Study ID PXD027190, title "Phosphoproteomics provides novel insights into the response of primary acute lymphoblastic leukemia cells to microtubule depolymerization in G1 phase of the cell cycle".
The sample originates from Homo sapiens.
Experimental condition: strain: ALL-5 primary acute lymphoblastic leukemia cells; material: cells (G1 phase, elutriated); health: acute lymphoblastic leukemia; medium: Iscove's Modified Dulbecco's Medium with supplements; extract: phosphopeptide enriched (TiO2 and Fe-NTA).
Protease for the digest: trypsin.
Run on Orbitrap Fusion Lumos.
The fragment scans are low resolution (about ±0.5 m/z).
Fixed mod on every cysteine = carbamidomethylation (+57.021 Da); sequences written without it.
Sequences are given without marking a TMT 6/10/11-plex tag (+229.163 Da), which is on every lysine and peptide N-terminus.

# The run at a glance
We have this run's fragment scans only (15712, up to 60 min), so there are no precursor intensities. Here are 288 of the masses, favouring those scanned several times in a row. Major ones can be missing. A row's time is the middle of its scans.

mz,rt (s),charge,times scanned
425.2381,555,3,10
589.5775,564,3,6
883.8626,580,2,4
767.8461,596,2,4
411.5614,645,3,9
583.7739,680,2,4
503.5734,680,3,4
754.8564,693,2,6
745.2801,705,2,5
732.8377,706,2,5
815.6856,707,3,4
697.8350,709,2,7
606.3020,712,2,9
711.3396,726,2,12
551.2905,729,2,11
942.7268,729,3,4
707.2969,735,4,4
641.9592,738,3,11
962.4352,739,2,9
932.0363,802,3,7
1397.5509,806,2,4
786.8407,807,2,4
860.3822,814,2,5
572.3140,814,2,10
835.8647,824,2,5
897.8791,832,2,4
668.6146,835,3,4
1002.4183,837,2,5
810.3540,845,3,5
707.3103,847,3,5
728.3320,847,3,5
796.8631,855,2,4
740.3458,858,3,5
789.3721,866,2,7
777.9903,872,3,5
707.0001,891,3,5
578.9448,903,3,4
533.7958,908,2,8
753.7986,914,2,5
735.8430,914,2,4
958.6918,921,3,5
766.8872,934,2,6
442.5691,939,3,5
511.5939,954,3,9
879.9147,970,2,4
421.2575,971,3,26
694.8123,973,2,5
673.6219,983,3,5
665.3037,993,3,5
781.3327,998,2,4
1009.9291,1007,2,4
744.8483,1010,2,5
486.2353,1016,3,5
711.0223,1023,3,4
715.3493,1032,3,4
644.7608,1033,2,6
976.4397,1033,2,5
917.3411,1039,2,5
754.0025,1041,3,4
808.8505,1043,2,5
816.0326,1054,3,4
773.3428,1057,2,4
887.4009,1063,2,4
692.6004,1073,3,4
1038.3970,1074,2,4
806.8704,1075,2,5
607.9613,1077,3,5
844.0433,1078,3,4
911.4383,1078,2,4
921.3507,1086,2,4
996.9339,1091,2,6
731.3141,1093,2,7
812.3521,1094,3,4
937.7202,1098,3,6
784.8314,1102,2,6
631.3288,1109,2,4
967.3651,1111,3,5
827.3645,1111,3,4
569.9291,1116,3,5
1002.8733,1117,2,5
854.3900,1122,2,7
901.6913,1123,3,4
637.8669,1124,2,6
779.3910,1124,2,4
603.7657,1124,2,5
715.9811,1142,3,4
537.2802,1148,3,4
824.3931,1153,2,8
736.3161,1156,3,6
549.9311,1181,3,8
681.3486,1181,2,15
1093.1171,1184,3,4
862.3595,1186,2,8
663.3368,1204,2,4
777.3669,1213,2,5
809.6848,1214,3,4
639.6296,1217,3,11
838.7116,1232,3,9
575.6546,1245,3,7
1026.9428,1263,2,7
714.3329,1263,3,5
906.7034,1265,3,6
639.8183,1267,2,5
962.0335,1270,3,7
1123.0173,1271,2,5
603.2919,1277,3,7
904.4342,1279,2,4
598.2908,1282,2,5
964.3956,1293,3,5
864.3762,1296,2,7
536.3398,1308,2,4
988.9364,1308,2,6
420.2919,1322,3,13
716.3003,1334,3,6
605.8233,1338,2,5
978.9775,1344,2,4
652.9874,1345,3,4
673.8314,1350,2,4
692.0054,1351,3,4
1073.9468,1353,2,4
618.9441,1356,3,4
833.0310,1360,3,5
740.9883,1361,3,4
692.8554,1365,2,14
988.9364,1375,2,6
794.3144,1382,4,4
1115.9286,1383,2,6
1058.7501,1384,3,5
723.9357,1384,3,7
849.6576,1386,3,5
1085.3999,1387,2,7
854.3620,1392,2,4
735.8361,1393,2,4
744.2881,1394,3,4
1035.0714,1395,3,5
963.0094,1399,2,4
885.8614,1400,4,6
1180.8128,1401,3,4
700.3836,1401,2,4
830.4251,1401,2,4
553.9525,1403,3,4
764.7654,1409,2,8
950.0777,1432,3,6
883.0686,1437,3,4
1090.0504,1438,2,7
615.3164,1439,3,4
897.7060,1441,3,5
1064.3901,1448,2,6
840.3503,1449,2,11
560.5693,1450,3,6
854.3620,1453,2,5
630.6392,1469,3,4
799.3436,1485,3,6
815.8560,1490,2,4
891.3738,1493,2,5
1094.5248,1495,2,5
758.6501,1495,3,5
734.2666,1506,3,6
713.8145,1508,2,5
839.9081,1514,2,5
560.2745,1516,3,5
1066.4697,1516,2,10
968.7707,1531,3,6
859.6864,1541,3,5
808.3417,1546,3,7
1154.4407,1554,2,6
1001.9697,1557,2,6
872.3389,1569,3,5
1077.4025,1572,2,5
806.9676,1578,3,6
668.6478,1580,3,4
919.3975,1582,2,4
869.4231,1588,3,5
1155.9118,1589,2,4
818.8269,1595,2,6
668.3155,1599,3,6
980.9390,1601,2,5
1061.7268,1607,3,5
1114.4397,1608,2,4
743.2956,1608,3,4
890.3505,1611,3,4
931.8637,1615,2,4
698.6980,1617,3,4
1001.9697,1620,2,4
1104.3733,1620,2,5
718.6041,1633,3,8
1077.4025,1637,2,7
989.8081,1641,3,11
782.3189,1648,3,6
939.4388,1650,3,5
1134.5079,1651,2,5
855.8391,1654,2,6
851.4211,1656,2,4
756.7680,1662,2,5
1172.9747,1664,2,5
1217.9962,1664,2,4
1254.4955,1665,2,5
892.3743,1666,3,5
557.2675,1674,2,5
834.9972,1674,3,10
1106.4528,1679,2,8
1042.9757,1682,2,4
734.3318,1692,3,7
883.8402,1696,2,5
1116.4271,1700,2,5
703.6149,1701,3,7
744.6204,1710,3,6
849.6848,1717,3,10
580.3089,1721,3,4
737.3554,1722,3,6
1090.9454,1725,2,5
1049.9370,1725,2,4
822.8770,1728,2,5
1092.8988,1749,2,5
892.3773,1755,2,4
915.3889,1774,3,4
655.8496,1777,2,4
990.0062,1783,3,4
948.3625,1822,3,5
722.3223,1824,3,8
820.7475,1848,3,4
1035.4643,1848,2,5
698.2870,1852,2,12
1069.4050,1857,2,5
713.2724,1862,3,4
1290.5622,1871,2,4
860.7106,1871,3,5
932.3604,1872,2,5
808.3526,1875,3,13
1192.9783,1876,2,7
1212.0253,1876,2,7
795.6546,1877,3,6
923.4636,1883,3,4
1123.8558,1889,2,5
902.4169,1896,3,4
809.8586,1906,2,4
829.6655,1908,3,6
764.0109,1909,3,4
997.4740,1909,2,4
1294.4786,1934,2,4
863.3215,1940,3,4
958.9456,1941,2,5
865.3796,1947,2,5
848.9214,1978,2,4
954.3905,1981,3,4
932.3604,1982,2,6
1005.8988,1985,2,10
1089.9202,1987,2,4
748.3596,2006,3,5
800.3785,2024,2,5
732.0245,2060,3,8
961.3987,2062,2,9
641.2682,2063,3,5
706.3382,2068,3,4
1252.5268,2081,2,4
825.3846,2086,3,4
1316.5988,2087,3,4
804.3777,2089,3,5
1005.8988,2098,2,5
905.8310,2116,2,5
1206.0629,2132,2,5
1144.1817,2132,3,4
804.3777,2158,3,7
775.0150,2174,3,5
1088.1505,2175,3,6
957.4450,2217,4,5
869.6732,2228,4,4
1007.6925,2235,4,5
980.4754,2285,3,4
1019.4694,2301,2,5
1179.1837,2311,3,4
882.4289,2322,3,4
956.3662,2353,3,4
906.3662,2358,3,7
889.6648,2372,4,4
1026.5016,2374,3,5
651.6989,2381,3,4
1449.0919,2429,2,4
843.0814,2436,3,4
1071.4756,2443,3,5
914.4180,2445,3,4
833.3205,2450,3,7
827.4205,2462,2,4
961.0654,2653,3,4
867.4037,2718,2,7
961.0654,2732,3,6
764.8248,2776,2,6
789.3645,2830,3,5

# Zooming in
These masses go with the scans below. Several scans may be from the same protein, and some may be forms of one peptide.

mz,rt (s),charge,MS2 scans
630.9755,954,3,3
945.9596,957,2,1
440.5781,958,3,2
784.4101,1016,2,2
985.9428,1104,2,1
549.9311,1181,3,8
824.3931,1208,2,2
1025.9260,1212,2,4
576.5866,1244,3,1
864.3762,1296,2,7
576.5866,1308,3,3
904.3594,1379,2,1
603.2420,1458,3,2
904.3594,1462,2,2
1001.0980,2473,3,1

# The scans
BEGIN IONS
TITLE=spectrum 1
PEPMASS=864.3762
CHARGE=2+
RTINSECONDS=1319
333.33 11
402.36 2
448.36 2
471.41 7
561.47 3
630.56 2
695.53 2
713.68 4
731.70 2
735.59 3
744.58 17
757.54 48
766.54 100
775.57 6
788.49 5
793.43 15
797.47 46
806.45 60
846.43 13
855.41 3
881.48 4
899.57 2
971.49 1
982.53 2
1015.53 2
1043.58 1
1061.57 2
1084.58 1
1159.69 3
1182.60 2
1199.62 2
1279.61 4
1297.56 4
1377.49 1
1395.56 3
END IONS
Matched peaks:
m/z 333.33: y3
m/z 448.36: y4
m/z 561.47: y5
m/z 1015.53: y9
m/z 1159.69: y11
m/z 402.36: b2
m/z 899.57: b7
m/z 1395.56: b11
m/z 630.56: y6-H3PO4
m/z 1084.58: y10-H2O
m/z 1061.57: y11-H3PO4
m/z 471.41: b3-H3PO4
m/z 881.48: b7-H2O
m/z 982.53: b8-H2O
m/z 1182.60: b10-H3PO4
m/z 1297.56: b11-H3PO4
m/z 855.41: precursor-H2O^2
First choice: TAS[Phospho]GSSVTS[Phospho]LDGTR (toss-up); or TAS[Phospho]GSSVT[Phospho]SLDGTR (long shot); or TAS[Phospho]GSS[Phospho]VTSLDGTR (long shot); or TAS[Phospho]GS[Phospho]SVTSLDGTR (long shot)
Same sequence; the site is what is uncertain.

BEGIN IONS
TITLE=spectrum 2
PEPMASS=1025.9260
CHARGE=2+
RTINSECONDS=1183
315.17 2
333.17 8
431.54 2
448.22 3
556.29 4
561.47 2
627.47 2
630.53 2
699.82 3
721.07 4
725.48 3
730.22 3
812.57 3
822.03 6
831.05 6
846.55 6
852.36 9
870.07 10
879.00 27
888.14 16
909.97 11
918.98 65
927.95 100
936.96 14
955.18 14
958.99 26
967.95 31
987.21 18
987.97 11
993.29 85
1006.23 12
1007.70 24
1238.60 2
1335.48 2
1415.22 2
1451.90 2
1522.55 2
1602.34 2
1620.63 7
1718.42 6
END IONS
Matched peaks:
m/z 333.17: y3
m/z 448.22: y4
m/z 561.47: y5
m/z 725.48: b4
m/z 812.57: b5
m/z 1718.42: b13
m/z 888.14: b14^2
m/z 315.17: y3-H2O
m/z 556.29: b3-H3PO4
m/z 627.47: b4-H3PO4
m/z 852.36: b6-NH3
m/z 1620.63: b13-H3PO4
First choice: SRT[Phospho]ASGS[Phospho]S[Phospho]VTSLDGTR (long shot); or S[Phospho]RTASGS[Phospho]S[Phospho]VTSLDGTR (long shot); or S[Phospho]RTASGS[Phospho]SVTS[Phospho]LDGTR (long shot); or SRT[Phospho]ASGS[Phospho]SVT[Phospho]SLDGTR (long shot)
Same sequence; the site is what is uncertain.

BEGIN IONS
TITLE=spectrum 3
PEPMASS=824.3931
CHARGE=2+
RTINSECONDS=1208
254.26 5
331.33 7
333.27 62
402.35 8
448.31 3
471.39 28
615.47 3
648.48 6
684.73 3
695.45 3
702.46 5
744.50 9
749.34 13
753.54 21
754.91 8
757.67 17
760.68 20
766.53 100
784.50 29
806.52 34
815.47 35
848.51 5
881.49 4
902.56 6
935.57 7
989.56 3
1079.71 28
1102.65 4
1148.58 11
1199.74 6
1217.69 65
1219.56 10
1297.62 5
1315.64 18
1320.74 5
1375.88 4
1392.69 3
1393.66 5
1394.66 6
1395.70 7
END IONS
Matched peaks:
m/z 333.27: y3
m/z 448.31: y4
m/z 648.48: y6
m/z 749.34: y7
m/z 848.51: y8
m/z 935.57: y9
m/z 1079.71: y11
m/z 331.33: b1
m/z 402.35: b2
m/z 1315.64: b11
m/z 1148.58: y12-H3PO4
m/z 1219.56: y13-H3PO4
m/z 471.39: b3-H3PO4
m/z 615.47: b5-H3PO4
m/z 695.45: b5-H2O
m/z 702.46: b6-H3PO4
m/z 881.49: b7-H2O
m/z 902.56: b8-H3PO4
m/z 989.56: b9-H3PO4
m/z 1102.65: b10-H3PO4
m/z 1217.69: b11-H3PO4
m/z 1297.62: b11-H2O
m/z 1375.88: b13-H3PO4
m/z 815.47: precursor-H2O^2
First choice: TAS[Phospho]GSSVTSLDGTR (very likely)

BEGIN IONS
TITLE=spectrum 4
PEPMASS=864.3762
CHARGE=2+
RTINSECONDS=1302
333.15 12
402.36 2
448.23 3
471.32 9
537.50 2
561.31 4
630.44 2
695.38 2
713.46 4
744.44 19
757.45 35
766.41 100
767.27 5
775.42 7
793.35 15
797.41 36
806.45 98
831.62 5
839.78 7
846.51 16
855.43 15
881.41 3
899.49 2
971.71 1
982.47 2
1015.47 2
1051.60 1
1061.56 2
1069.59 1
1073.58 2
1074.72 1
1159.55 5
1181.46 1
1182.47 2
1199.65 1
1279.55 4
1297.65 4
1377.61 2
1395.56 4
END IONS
Against scan 3, this peptide measures about 79.97 Da heavier. Shared peaks include that scan's b2, y3 and y4. Moved by the same mass: that scan's b11 to 1395.56, y9 to 1015.47, y11 to 1159.55.
Matched peaks:
m/z 333.15: y3
m/z 448.23: y4
m/z 561.31: y5
m/z 1015.47: y9
m/z 1159.55: y11
m/z 402.36: b2
m/z 713.46: b5
m/z 899.49: b7
m/z 1395.56: b11
m/z 630.44: y6-H3PO4
m/z 1061.56: y11-H3PO4
m/z 471.32: b3-H3PO4
m/z 695.38: b5-H2O
m/z 881.41: b7-H2O
m/z 982.47: b8-H2O
m/z 1069.59: b9-H3PO4
m/z 1182.47: b10-H3PO4
m/z 1297.65: b11-H3PO4
m/z 1377.61: b11-H2O
m/z 855.43: precursor-H2O^2
First choice: TAS[Phospho]GSSVTS[Phospho]LDGTR (toss-up); or TAS[Phospho]GSSVT[Phospho]SLDGTR (long shot); or TAS[Phospho]GSS[Phospho]VTSLDGTR (long shot)
Same sequence; the site is what is uncertain.

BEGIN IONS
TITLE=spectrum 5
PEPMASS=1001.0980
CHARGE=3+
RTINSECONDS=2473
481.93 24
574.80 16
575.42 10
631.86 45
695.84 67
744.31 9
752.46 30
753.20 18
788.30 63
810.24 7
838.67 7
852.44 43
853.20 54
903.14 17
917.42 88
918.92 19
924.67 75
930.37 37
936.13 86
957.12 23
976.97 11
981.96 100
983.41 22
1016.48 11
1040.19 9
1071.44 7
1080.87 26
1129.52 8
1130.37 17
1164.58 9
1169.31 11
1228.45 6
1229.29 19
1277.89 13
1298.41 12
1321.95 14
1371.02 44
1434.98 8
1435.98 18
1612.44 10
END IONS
Matched peaks:
m/z 744.31: y6
m/z 1040.19: y8
m/z 1169.31: y9
m/z 1298.41: y10
m/z 1612.44: y13
m/z 481.93: b4^2
m/z 574.80: b5^2
m/z 631.86: b6^2
m/z 695.84: b7^2
m/z 752.46: b8^2
m/z 788.30: b9^2
m/z 852.44: b10^2
m/z 917.42: b11^2
m/z 981.96: b12^2
m/z 1129.52: b14^2
m/z 1277.89: b16^2
m/z 1371.02: b18^2
m/z 1434.98: b19^2
m/z 1071.44: y9-H3PO4
m/z 1016.48: b13-H3PO4^2
m/z 1080.87: b14-H3PO4^2
m/z 1228.45: b16-H3PO4^2
m/z 1321.95: b18-H3PO4^2
First choice: KFVEWLQNAEEES[Phospho]ES[Phospho]EGEEN (near certain)

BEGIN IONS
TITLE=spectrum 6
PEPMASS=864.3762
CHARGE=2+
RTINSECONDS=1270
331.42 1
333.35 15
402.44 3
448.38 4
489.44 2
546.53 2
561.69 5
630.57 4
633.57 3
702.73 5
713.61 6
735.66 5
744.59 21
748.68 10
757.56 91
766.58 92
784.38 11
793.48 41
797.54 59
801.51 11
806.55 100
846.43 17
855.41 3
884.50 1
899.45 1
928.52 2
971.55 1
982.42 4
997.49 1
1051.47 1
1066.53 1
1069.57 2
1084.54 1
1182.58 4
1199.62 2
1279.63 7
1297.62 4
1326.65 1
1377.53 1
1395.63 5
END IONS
Relative to scan 3, this peptide measures about 79.97 Da heavier. Shared peaks include scan 3's b2, y3 and y4. Shifted by that mass: that scan's b11 to 1395.63.
Matched peaks:
m/z 333.35: y3
m/z 448.38: y4
m/z 1182.58: y10
m/z 402.44: b2
m/z 489.44: b3
m/z 633.57: b5
m/z 1395.63: b11
m/z 630.57: y6-H3PO4
m/z 997.49: y9-H3PO4
m/z 1084.54: y10-H3PO4
m/z 801.51: b7-H3PO4
m/z 1069.57: b9-H3PO4
m/z 1297.62: b11-H3PO4
m/z 855.41: precursor-H2O^2
First choice: TASGSS[Phospho]VTS[Phospho]LDGTR (toss-up); or TASGSS[Phospho]VT[Phospho]SLDGTR (long shot); or TASGS[Phospho]SVTS[Phospho]LDGTR (long shot)
Same sequence; the site is what is uncertain.

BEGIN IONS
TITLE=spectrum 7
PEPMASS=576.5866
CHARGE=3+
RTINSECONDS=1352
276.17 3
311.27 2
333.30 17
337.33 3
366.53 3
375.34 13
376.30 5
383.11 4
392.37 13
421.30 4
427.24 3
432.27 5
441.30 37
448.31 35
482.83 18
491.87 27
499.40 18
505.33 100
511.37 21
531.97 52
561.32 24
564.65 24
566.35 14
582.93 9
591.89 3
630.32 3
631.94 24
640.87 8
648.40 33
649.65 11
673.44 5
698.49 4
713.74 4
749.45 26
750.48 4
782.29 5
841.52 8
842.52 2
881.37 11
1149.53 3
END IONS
Matched peaks:
m/z 276.17: y2
m/z 333.30: y3
m/z 448.31: y4
m/z 561.32: y5
m/z 648.40: y6
m/z 749.45: y7
m/z 375.34: y7^2
m/z 640.87: b10^2
m/z 698.49: b11^2
m/z 630.32: y6-H2O
m/z 499.40: y9-H2O^2
m/z 782.29: b6-H3PO4
m/z 881.37: b7-H3PO4
m/z 441.30: b7-H3PO4^2
m/z 491.87: b8-H3PO4^2
m/z 531.97: b8-H2O^2
m/z 1149.53: b9-H2O
m/z 591.89: b10-H3PO4^2
m/z 631.94: b10-H2O^2
m/z 649.65: b11-H3PO4^2
m/z 750.48: y7 isotope
First choice: TAS[Phospho]GSS[Phospho]VTSLDGTR (long shot); or TAS[Phospho]GS[Phospho]SVTSLDGTR (long shot); or T[Phospho]ASGSS[Phospho]VTSLDGTR (long shot); or TASGS[Phospho]S[Phospho]VTSLDGTR (long shot)
Same sequence; the site is what is uncertain.

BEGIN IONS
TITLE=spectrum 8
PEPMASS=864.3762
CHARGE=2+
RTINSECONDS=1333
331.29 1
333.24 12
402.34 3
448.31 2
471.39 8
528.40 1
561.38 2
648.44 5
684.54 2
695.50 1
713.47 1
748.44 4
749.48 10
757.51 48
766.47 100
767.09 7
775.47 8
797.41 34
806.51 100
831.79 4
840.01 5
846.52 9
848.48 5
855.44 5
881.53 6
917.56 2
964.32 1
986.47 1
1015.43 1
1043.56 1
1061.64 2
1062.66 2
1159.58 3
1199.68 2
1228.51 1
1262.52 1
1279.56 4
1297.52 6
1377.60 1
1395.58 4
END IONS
Compared with scan 3, the neutral mass is about 79.97 Da heavier. Recurring here: scan 3's b1, b2, y3, y4, y6, y7 and y8. Shifted by that mass: scan 3's b11 to 1395.58, y11 to 1159.58.
Matched peaks:
m/z 333.24: y3
m/z 448.31: y4
m/z 561.38: y5
m/z 648.44: y6
m/z 749.48: y7
m/z 848.48: y8
m/z 1159.58: y11
m/z 331.29: b1
m/z 402.34: b2
m/z 1395.58: b11
m/z 917.56: y9-H3PO4
m/z 1061.64: y11-H3PO4
m/z 1228.51: y12-H3PO4
m/z 471.39: b3-H3PO4
m/z 528.40: b4-H3PO4
m/z 881.53: b7-H3PO4
m/z 1297.52: b11-H3PO4
m/z 1377.60: b11-H2O
m/z 855.44: precursor-H2O^2
First choice: TAS[Phospho]GSS[Phospho]VTSLDGTR (very likely)

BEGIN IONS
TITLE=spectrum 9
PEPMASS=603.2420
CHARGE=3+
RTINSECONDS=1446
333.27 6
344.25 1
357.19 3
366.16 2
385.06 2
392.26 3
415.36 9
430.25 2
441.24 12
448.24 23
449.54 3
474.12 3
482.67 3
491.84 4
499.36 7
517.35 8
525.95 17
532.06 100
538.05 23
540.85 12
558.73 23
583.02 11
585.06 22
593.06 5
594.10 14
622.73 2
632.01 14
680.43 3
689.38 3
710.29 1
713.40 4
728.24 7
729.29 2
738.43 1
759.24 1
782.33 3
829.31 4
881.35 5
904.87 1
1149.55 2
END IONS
Matched peaks:
m/z 333.27: y3
m/z 448.24: y4
m/z 728.24: y6
m/z 829.31: y7
m/z 415.36: y7^2
m/z 713.40: b5
m/z 540.85: b8^2
m/z 430.25: y4-H2O
m/z 499.36: y9-H3PO4^2
m/z 583.02: y10-H2O^2
m/z 782.33: b6-H3PO4
m/z 881.35: b7-H3PO4
m/z 441.24: b7-H3PO4^2
m/z 491.84: b8-H3PO4^2
m/z 532.06: b8-H2O^2
m/z 1149.55: b9-H3PO4
m/z 632.01: b10-H3PO4^2
m/z 689.38: b11-H3PO4^2
m/z 729.29: y6 isotope
First choice: T[Phospho]ASGSS[Phospho]VTS[Phospho]LDGTR (long shot); or TAS[Phospho]GSS[Phospho]VTS[Phospho]LDGTR (long shot); or TASGS[Phospho]S[Phospho]VTS[Phospho]LDGTR (long shot)
Same sequence; the site is what is uncertain.

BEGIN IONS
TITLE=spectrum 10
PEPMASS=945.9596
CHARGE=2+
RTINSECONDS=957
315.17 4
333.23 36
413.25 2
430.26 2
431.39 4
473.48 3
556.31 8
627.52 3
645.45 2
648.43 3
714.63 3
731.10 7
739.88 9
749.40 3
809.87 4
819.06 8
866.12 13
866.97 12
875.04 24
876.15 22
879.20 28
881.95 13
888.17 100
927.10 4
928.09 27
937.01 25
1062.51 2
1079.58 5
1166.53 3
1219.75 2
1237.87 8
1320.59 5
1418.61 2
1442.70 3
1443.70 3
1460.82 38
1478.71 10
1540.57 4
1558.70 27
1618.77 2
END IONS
Against scan 8, this peptide measures about 163.17 Da heavier. Shared peaks include that scan's y3, y6 and y7. Shifted by that mass: that scan's b11 to 1558.70 (b13 here).
Matched peaks:
m/z 333.23: y3
m/z 648.43: y6
m/z 749.40: y7
m/z 1079.58: y11
m/z 1166.53: y12
m/z 1237.87: y13
m/z 1418.61: y14
m/z 1558.70: b13
m/z 315.17: y3-H2O
m/z 430.26: y4-H2O
m/z 431.39: y4-NH3
m/z 1062.51: y11-NH3
m/z 1219.75: y13-H2O
m/z 1320.59: y14-H3PO4
m/z 556.31: b3-H3PO4
m/z 627.52: b4-H3PO4
m/z 714.63: b5-H3PO4
m/z 1460.82: b13-H3PO4
m/z 1540.57: b13-H2O
m/z 731.10: b13-H3PO4^2
m/z 1618.77: b15-H3PO4
m/z 809.87: b15-H3PO4^2
m/z 937.01: precursor-H2O^2
First choice: SRT[Phospho]ASGSSVTSLDGTR (likely); or SRTAS[Phospho]GSSVTSLDGTR (long shot); or S[Phospho]RTASGSSVTSLDGTR (long shot)
Same sequence; the site is what is uncertain.

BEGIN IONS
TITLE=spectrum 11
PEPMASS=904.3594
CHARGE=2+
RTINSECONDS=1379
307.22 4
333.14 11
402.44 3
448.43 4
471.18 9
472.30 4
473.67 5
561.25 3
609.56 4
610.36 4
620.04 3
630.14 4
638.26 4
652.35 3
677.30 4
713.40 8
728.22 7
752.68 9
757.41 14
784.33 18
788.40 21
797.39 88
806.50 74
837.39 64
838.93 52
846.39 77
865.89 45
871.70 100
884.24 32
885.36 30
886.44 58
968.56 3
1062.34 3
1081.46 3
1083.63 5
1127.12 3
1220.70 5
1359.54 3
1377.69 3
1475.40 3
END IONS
Matched peaks:
m/z 333.14: y3
m/z 448.43: y4
m/z 561.25: y5
m/z 728.22: y6
m/z 402.44: b2
m/z 713.40: b5
m/z 1475.40: b11
m/z 630.14: y6-H3PO4
m/z 471.18: b3-H3PO4
m/z 1062.34: b8-H2O
m/z 1377.69: b11-H3PO4
m/z 472.30: b3-H3PO4 isotope
First choice: TAS[Phospho]GSS[Phospho]VTS[Phospho]LDGTR (long shot); or TASGS[Phospho]S[Phospho]VTS[Phospho]LDGTR (long shot); or TAS[Phospho]GSS[Phospho]VT[Phospho]SLDGTR (long shot); or TAS[Phospho]GSSVT[Phospho]S[Phospho]LDGTR (long shot)
Same sequence; the site is what is uncertain.

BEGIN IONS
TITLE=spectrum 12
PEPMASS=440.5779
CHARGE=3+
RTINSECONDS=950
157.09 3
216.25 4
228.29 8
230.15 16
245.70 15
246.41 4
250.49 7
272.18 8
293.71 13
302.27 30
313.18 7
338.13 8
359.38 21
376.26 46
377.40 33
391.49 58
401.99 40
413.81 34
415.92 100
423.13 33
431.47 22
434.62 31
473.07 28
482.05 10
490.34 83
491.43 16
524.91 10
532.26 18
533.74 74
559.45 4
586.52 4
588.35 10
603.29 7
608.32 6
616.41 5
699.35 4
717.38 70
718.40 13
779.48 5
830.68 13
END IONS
Matched peaks:
m/z 376.26: y1
m/z 490.34: y2
m/z 245.70: y2^2
m/z 302.27: y3^2
m/z 431.47: y5^2
m/z 230.15: b2^2
m/z 588.35: b3
m/z 717.38: b4
m/z 359.38: b4^2
m/z 415.92: b5^2
m/z 473.07: b6^2
m/z 586.52: y3-NH3
m/z 699.35: b4-H2O
m/z 434.62: precursor-H2O^3
m/z 491.43: y2 isotope
m/z 718.40: b4 isotope
First choice: NDEELNK (likely); or MLQDLLSDR (long shot)
Different peptides fit this precursor.

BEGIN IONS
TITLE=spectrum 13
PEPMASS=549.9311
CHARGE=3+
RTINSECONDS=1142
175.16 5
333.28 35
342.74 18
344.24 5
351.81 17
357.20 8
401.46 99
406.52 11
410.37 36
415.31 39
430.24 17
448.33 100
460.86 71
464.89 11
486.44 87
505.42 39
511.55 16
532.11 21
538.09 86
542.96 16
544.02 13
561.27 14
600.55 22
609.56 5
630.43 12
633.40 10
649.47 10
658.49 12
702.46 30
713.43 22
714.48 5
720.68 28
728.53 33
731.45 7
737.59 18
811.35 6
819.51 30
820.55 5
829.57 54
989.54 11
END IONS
Compared with scan 8, the neutral mass is about 79.97 Da lighter. The peaks in common include scan 8's y3, y4 and y5.
Matched peaks:
m/z 175.16: y1
m/z 333.28: y3
m/z 448.33: y4
m/z 561.27: y5
m/z 728.53: y6
m/z 829.57: y7
m/z 415.31: y7^2
m/z 464.89: y8^2
m/z 633.40: b5
m/z 720.68: b6
m/z 819.51: b7
m/z 410.37: b7^2
m/z 460.86: b8^2
m/z 658.49: b11^2
m/z 737.59: b13^2
m/z 430.24: y4-H2O
m/z 630.43: y6-H3PO4
m/z 731.45: y7-H3PO4
m/z 811.35: y7-H2O
m/z 406.52: y7-H2O^2
m/z 542.96: y10-H2O^2
m/z 702.46: b6-H2O
m/z 401.46: b7-H2O^2
m/z 989.54: b9-H3PO4
m/z 609.56: b11-H3PO4^2
m/z 649.47: b11-H2O^2
m/z 820.55: b7 isotope
First choice: TASGSSVTS[Phospho]LDGTR (very likely)

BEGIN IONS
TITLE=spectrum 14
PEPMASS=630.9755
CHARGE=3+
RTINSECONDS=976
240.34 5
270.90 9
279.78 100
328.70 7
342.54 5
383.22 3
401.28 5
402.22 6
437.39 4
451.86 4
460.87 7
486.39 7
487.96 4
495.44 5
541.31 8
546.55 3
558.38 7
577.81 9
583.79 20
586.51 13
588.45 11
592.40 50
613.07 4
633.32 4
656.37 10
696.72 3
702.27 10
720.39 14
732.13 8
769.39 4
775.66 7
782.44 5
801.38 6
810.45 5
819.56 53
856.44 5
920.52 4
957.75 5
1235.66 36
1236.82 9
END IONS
Compared with scan 13, this peptide measures about 243.13 Da heavier. The peaks in common include scan 13's b5, b6, b7 and b8^2. Moved by the same mass, divided by the ion's charge: scan 13's y8^2 to 586.51 (y10^2 here).
Matched peaks:
m/z 656.37: y5
m/z 328.70: y5^2
m/z 486.39: y8^2
m/z 586.51: y10^2
m/z 402.22: b2
m/z 633.32: b5
m/z 720.39: b6
m/z 819.56: b7
m/z 920.52: b8
m/z 460.87: b8^2
m/z 1235.66: b11
m/z 775.66: b14^2
m/z 558.38: y5-H3PO4
m/z 279.78: y5-H3PO4^2
m/z 437.39: y8-H3PO4^2
m/z 487.96: y9-H3PO4^2
m/z 732.13: y15-H3PO4^2
m/z 801.38: b7-H2O
m/z 451.86: b8-H2O^2
m/z 495.44: b9-H2O^2
m/z 702.27: y13^2 or b6-H2O
m/z 1236.82: b11 isotope
First choice: TASGSSVTSLDGTRS[Phospho]R (likely); or TASGSSVTSLDGT[Phospho]RSR (long shot)
Same sequence; the site is what is uncertain.

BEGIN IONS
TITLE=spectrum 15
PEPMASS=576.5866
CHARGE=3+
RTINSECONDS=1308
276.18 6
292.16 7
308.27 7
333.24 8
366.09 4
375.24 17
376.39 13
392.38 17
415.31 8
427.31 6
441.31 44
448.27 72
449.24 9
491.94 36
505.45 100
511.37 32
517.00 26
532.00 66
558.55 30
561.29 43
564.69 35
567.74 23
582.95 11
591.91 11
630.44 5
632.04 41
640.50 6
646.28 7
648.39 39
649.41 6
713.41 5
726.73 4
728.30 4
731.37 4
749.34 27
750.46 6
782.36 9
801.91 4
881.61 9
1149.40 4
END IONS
Matched peaks:
m/z 276.18: y2
m/z 333.24: y3
m/z 448.27: y4
m/z 561.29: y5
m/z 648.39: y6
m/z 749.34: y7
m/z 375.24: y7^2
m/z 713.41: b5
m/z 726.73: b12^2
m/z 630.44: y6-H2O
m/z 731.37: y7-H2O
m/z 308.27: b5-H3PO4^2
m/z 782.36: b6-H3PO4
m/z 441.31: b7-H3PO4^2
m/z 491.94: b8-H3PO4^2
m/z 1149.40: b9-H2O
m/z 591.91: b10-H3PO4^2
m/z 632.04: b10-H2O^2
m/z 728.30: b13-H3PO4^2
m/z 449.24: y4 isotope
m/z 750.46: y7 isotope
First choice: TAS[Phospho]GSS[Phospho]VTSLDGTR (toss-up); or T[Phospho]ASGSS[Phospho]VTSLDGTR (long shot); or TASGS[Phospho]S[Phospho]VTSLDGTR (long shot); or TAS[Phospho]GS[Phospho]SVTSLDGTR (long shot)
Same sequence; the site is what is uncertain.

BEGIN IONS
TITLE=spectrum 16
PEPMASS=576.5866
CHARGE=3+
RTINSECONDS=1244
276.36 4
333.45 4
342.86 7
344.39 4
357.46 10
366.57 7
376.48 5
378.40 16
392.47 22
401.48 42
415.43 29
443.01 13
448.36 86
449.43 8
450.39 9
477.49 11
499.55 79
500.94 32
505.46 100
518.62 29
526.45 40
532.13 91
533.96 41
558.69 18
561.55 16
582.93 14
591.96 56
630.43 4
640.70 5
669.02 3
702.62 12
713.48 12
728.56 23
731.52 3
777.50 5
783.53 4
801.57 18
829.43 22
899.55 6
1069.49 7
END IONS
Matched peaks:
m/z 276.36: y2
m/z 333.45: y3
m/z 448.36: y4
m/z 561.55: y5
m/z 829.43: y7
m/z 415.43: y7^2
m/z 713.48: b5
m/z 899.55: b7
m/z 450.39: b7^2
m/z 500.94: b8^2
m/z 777.50: b13^2
m/z 630.43: y6-H3PO4
m/z 731.52: y7-H3PO4
m/z 366.57: y7-H3PO4^2
m/z 499.55: y9-H2O^2
m/z 702.62: b6-H3PO4
m/z 801.57: b7-H3PO4
m/z 401.48: b7-H3PO4^2
m/z 1069.49: b9-H3PO4
m/z 591.96: b10-H3PO4^2
m/z 728.56: y6 or b13-H3PO4^2
m/z 449.43: y4 isotope
First choice: TAS[Phospho]GSSVTS[Phospho]LDGTR (toss-up); or T[Phospho]ASGSSVTS[Phospho]LDGTR (long shot); or TASGS[Phospho]SVTS[Phospho]LDGTR (long shot)
Same sequence; the site is what is uncertain.

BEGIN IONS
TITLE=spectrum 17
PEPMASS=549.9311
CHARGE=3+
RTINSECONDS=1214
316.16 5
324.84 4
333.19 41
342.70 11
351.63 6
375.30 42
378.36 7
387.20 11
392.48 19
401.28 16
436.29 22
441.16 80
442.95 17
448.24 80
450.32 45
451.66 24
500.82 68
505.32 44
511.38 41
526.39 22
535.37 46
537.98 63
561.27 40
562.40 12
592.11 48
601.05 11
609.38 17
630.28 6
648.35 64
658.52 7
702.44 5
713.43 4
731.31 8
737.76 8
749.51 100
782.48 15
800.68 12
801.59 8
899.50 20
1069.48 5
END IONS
Same precursor as scan 13. A modification may sit on another residue here, which would move the fragments between the two sites. The peaks in common include that scan's b11^2, b13^2, y3, y4 and y5.
Matched peaks:
m/z 333.19: y3
m/z 448.24: y4
m/z 561.27: y5
m/z 648.35: y6
m/z 324.84: y6^2
m/z 749.51: y7
m/z 375.30: y7^2
m/z 713.43: b5
m/z 899.50: b7
m/z 450.32: b7^2
m/z 500.82: b8^2
m/z 601.05: b10^2
m/z 658.52: b11^2
m/z 737.76: b13^2
m/z 316.16: y3-NH3
m/z 630.28: y6-H2O
m/z 731.31: y7-H2O
m/z 702.44: b6-H3PO4
m/z 401.28: b7-H3PO4^2
m/z 441.16: b7-H2O^2
m/z 451.66: b8-H3PO4^2
m/z 1069.48: b9-H2O
m/z 535.37: b9-H2O^2
m/z 609.38: b11-H3PO4^2
m/z 562.40: y5 isotope
First choice: TAS[Phospho]GSSVTSLDGTR (likely); or TASGS[Phospho]SVTSLDGTR (long shot); or T[Phospho]ASGSSVTSLDGTR (long shot)
Same sequence; the site is what is uncertain.

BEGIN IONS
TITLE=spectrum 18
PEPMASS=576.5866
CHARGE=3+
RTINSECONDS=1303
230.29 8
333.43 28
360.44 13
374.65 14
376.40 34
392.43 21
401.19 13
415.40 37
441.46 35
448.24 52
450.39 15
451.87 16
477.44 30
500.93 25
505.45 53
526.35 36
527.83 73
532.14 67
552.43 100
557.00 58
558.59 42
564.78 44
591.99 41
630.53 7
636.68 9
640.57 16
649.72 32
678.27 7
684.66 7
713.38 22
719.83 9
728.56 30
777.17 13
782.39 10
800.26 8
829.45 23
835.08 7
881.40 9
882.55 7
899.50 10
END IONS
Against scan 3, this peptide measures about 79.97 Da heavier. The peaks in common include scan 3's y3 and y4. Moved by the same mass: that scan's y7 to 829.45.
Matched peaks:
m/z 333.43: y3
m/z 448.24: y4
m/z 829.45: y7
m/z 415.40: y7^2
m/z 713.38: b5
m/z 800.26: b6
m/z 899.50: b7
m/z 450.39: b7^2
m/z 500.93: b8^2
m/z 630.53: y6-H3PO4
m/z 782.39: b6-H2O
m/z 881.40: b7-H2O
m/z 441.46: b7-H2O^2
m/z 451.87: b8-H3PO4^2
m/z 591.99: b10-H3PO4^2
m/z 649.72: b11-H3PO4^2
m/z 678.27: b12-H3PO4^2
m/z 728.56: b13-H3PO4^2 or y6
m/z 882.55: b7-H2O isotope
First choice: TAS[Phospho]GSSVTS[Phospho]LDGTR (likely); or T[Phospho]ASGSSVTS[Phospho]LDGTR (long shot); or TASGS[Phospho]SVTS[Phospho]LDGTR (long shot)
Same sequence; the site is what is uncertain.

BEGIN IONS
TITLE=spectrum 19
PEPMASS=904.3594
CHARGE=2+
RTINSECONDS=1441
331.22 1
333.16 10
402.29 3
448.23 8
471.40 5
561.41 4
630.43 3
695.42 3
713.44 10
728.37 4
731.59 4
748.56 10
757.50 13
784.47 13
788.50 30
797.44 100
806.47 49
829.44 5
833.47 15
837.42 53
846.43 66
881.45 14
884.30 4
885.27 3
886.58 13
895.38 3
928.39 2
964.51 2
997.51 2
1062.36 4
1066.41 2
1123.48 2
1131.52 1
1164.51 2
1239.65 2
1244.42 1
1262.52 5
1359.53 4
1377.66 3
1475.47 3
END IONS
Relative to scan 8, this peptide measures about 79.97 Da heavier. Recurring here: that scan's b1, b2, y3, y4 and y5. Shifted by that mass: scan 8's b11 to 1475.47, y6 to 728.37, y7 to 829.44, y8 to 928.39, y11 to 1239.65.
Matched peaks:
m/z 333.16: y3
m/z 448.23: y4
m/z 561.41: y5
m/z 728.37: y6
m/z 829.44: y7
m/z 928.39: y8
m/z 1239.65: y11
m/z 331.22: b1
m/z 402.29: b2
m/z 713.44: b5
m/z 1475.47: b11
m/z 630.43: y6-H3PO4
m/z 731.59: y7-H3PO4
m/z 997.51: y9-H3PO4
m/z 1164.51: y10-H2O
m/z 471.40: b3-H3PO4
m/z 695.42: b5-H2O
m/z 881.45: b7-H3PO4
m/z 1062.36: b8-H2O
m/z 1262.52: b10-H3PO4
m/z 1377.66: b11-H3PO4
m/z 895.38: precursor-H2O^2
First choice: TAS[Phospho]GSS[Phospho]VTS[Phospho]LDGTR (toss-up); or TAS[Phospho]GS[Phospho]SVTS[Phospho]LDGTR (long shot); or TAS[Phospho]GSS[Phospho]VT[Phospho]SLDGTR (long shot); or TASGS[Phospho]S[Phospho]VTS[Phospho]LDGTR (long shot)
Same sequence; the site is what is uncertain.

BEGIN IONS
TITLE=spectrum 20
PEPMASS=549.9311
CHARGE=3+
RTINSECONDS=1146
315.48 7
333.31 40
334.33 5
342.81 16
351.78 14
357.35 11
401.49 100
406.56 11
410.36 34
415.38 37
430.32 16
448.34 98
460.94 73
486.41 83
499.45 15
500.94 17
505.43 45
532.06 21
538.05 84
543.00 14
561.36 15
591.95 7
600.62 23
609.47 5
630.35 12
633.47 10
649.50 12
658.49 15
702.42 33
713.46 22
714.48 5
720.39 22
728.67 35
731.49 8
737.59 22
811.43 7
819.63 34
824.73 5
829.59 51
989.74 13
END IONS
The same precursor as scan 13 and at about the same time. Shared peaks include that scan's b8^2, b11^2, b13^2, y3, y4, y5, y7 and y7^2.
Matched peaks:
m/z 333.31: y3
m/z 448.34: y4
m/z 561.36: y5
m/z 829.59: y7
m/z 415.38: y7^2
m/z 633.47: b5
m/z 720.39: b6
m/z 819.63: b7
m/z 410.36: b7^2
m/z 460.94: b8^2
m/z 658.49: b11^2
m/z 737.59: b13^2
m/z 430.32: y4-H2O
m/z 630.35: y6-H3PO4
m/z 731.49: y7-H3PO4
m/z 811.43: y7-H2O
m/z 499.45: y9-H2O^2
m/z 543.00: y10-H2O^2
m/z 702.42: b6-H2O
m/z 401.49: b7-H2O^2
m/z 989.74: b9-H3PO4
m/z 591.95: b10-H2O^2
m/z 609.47: b11-H3PO4^2
m/z 649.50: b11-H2O^2
m/z 728.67: b13-H2O^2 or y6
First choice: TASGSSVTS[Phospho]LDGTR (very likely); or TASGSSVT[Phospho]SLDGTR (long shot)
Same sequence; the site is what is uncertain.

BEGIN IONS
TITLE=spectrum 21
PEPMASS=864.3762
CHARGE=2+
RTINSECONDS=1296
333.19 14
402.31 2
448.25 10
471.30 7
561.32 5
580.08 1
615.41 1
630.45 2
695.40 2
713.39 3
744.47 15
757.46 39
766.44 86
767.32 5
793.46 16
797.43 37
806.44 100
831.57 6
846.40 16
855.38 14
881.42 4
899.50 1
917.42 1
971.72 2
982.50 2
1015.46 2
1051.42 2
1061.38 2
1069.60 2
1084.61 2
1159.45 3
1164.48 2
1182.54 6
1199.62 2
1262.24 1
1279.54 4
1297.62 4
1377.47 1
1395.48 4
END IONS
Same precursor as scan 8. A modification may sit on another residue here, which would move the fragments between the two sites. Shared peaks include scan 8's b2, b11, y3, y4, y5 and y11.
Matched peaks:
m/z 333.19: y3
m/z 448.25: y4
m/z 561.32: y5
m/z 1015.46: y9
m/z 1159.45: y11
m/z 402.31: b2
m/z 713.39: b5
m/z 899.50: b7
m/z 1395.48: b11
m/z 917.42: y9-H3PO4
m/z 471.30: b3-H3PO4
m/z 615.41: b5-H3PO4
m/z 881.42: b7-H2O
m/z 982.50: b8-H2O
m/z 1069.60: b9-H3PO4
m/z 1182.54: b10-H3PO4
m/z 1297.62: b11-H3PO4
m/z 855.38: precursor-H2O^2
First choice: TAS[Phospho]GSSVTS[Phospho]LDGTR (toss-up); or TAS[Phospho]GSSVT[Phospho]SLDGTR (long shot); or TAS[Phospho]GSS[Phospho]VTSLDGTR (long shot); or T[Phospho]ASGSSVTS[Phospho]LDGTR (long shot)
Same sequence; the site is what is uncertain.

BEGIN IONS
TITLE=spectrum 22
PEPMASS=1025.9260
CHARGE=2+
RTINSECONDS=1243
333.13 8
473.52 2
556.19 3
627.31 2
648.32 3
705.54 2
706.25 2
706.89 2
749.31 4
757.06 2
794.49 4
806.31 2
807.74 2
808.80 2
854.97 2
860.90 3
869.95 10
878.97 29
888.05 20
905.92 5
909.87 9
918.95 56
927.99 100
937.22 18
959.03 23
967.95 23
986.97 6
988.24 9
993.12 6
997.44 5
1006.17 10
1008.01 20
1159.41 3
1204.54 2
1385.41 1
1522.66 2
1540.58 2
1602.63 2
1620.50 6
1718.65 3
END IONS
Matched peaks:
m/z 333.13: y3
m/z 648.32: y6
m/z 749.31: y7
m/z 1159.41: y11
m/z 1718.65: b13
m/z 997.44: y9-H2O
m/z 556.19: b3-H3PO4
m/z 627.31: b4-H3PO4
m/z 794.49: b5-H3PO4
m/z 1204.54: b9-H3PO4
m/z 1385.41: b10-H2O
m/z 1620.50: b13-H3PO4
First choice: SRT[Phospho]AS[Phospho]GSS[Phospho]VTSLDGTR (long shot); or SRT[Phospho]AS[Phospho]GS[Phospho]SVTSLDGTR (long shot); or S[Phospho]RTAS[Phospho]GSS[Phospho]VTSLDGTR (long shot); or S[Phospho]RTAS[Phospho]GS[Phospho]SVTSLDGTR (long shot)
Same sequence; the site is what is uncertain.

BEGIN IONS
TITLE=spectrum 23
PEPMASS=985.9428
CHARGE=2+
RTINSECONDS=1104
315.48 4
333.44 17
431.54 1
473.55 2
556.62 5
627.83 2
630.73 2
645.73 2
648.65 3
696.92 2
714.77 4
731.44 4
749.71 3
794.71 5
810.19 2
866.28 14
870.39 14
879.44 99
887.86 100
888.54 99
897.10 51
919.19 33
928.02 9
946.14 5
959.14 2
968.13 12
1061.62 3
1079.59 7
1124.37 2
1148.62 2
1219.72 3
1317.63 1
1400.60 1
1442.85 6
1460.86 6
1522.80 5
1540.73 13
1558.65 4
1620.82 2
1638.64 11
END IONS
Matched peaks:
m/z 333.44: y3
m/z 648.65: y6
m/z 1079.59: y11
m/z 1638.64: b13
m/z 315.48: y3-H2O
m/z 731.44: y7-H2O
m/z 1061.62: y11-H2O
m/z 1148.62: y12-H3PO4
m/z 1219.72: y13-H3PO4
m/z 1400.60: y14-H3PO4
m/z 556.62: b3-H3PO4
m/z 794.71: b5-H3PO4
m/z 1540.73: b13-H3PO4
m/z 1620.82: b13-H2O
First choice: SRT[Phospho]AS[Phospho]GSSVTSLDGTR (toss-up); or S[Phospho]RTAS[Phospho]GSSVTSLDGTR (long shot); or SRT[Phospho]ASGS[Phospho]SVTSLDGTR (long shot); or SRT[Phospho]ASGSS[Phospho]VTSLDGTR (long shot)
Same sequence; the site is what is uncertain.

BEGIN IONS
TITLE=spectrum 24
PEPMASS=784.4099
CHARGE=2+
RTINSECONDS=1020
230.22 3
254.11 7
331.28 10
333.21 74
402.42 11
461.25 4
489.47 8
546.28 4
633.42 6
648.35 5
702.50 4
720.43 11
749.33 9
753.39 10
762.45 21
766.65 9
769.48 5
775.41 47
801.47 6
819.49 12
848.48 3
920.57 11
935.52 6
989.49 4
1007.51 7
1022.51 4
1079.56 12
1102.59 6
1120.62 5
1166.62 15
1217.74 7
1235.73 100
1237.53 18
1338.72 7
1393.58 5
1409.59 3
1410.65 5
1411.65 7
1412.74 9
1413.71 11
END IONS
Relative to scan 13, the neutral mass is about 79.97 Da lighter. The peaks in common include that scan's b5, b6, b7 and y3. Shifted by that mass: that scan's y6 to 648.35, y7 to 749.33.
Matched peaks:
m/z 333.21: y3
m/z 648.35: y6
m/z 749.33: y7
m/z 848.48: y8
m/z 935.52: y9
m/z 1022.51: y10
m/z 1079.56: y11
m/z 1166.62: y12
m/z 1237.53: y13
m/z 331.28: b1
m/z 402.42: b2
m/z 489.47: b3
m/z 546.28: b4
m/z 633.42: b5
m/z 720.43: b6
m/z 819.49: b7
m/z 920.57: b8
m/z 1007.51: b9
m/z 1120.62: b10
m/z 1235.73: b11
m/z 702.50: b6-H2O
m/z 801.47: b7-H2O
m/z 989.49: b9-H2O
m/z 1102.59: b10-H2O
m/z 1217.74: b11-H2O
m/z 461.25: a3
m/z 775.41: precursor-H2O^2
First choice: TASGSSVTSLDGTR (near certain)

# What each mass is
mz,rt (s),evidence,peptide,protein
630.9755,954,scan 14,TASGSSVTSLDGTRS[Phospho]R (site uncertain),NDRG1
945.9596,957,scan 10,SRT[Phospho]ASGSSVTSLDGTR (site uncertain),NDRG1
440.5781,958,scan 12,NDEELNK (uncertain),"H2AX (or a close relative), if the peptide is right"
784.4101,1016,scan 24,TASGSSVTSLDGTR,NDRG1
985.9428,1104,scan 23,SRT[Phospho]AS[Phospho]GSSVTSLDGTR (only a guess),"NDRG1, if the peptide is right"
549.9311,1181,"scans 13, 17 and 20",TASGSSVTS[Phospho]LDGTR,NDRG1
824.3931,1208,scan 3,TAS[Phospho]GSSVTSLDGTR,NDRG1
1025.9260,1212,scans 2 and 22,SRT[Phospho]AS[Phospho]GSS[Phospho]VTSLDGTR (site uncertain),NDRG1
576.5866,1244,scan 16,TAS[Phospho]GSSVTS[Phospho]LDGTR (site uncertain),NDRG1
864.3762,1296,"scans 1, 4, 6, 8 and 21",TAS[Phospho]GSS[Phospho]VTSLDGTR,NDRG1
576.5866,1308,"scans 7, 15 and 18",TAS[Phospho]GSSVTS[Phospho]LDGTR (site uncertain),NDRG1
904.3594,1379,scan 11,TAS[Phospho]GSS[Phospho]VTS[Phospho]LDGTR (only a guess),"NDRG1, if the peptide is right"
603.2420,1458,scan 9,T[Phospho]ASGSS[Phospho]VTS[Phospho]LDGTR (site uncertain),NDRG1
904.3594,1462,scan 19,TAS[Phospho]GSS[Phospho]VTS[Phospho]LDGTR (site uncertain),NDRG1
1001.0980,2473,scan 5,KFVEWLQNAEEES[Phospho]ES[Phospho]EGEEN,BZW2

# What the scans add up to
- Scans 3, 6, 7, 8, 9, 10, 13, 14, 15, 16, 17, 18, 19, 20, 21, 22 and 24: 3 peptides of Protein NDRG1 (NDRG1, Q92597). These scans cover residues 326-343 of its 394 residues. Scans 1, 2, 4, 11 and 23 may belong here too.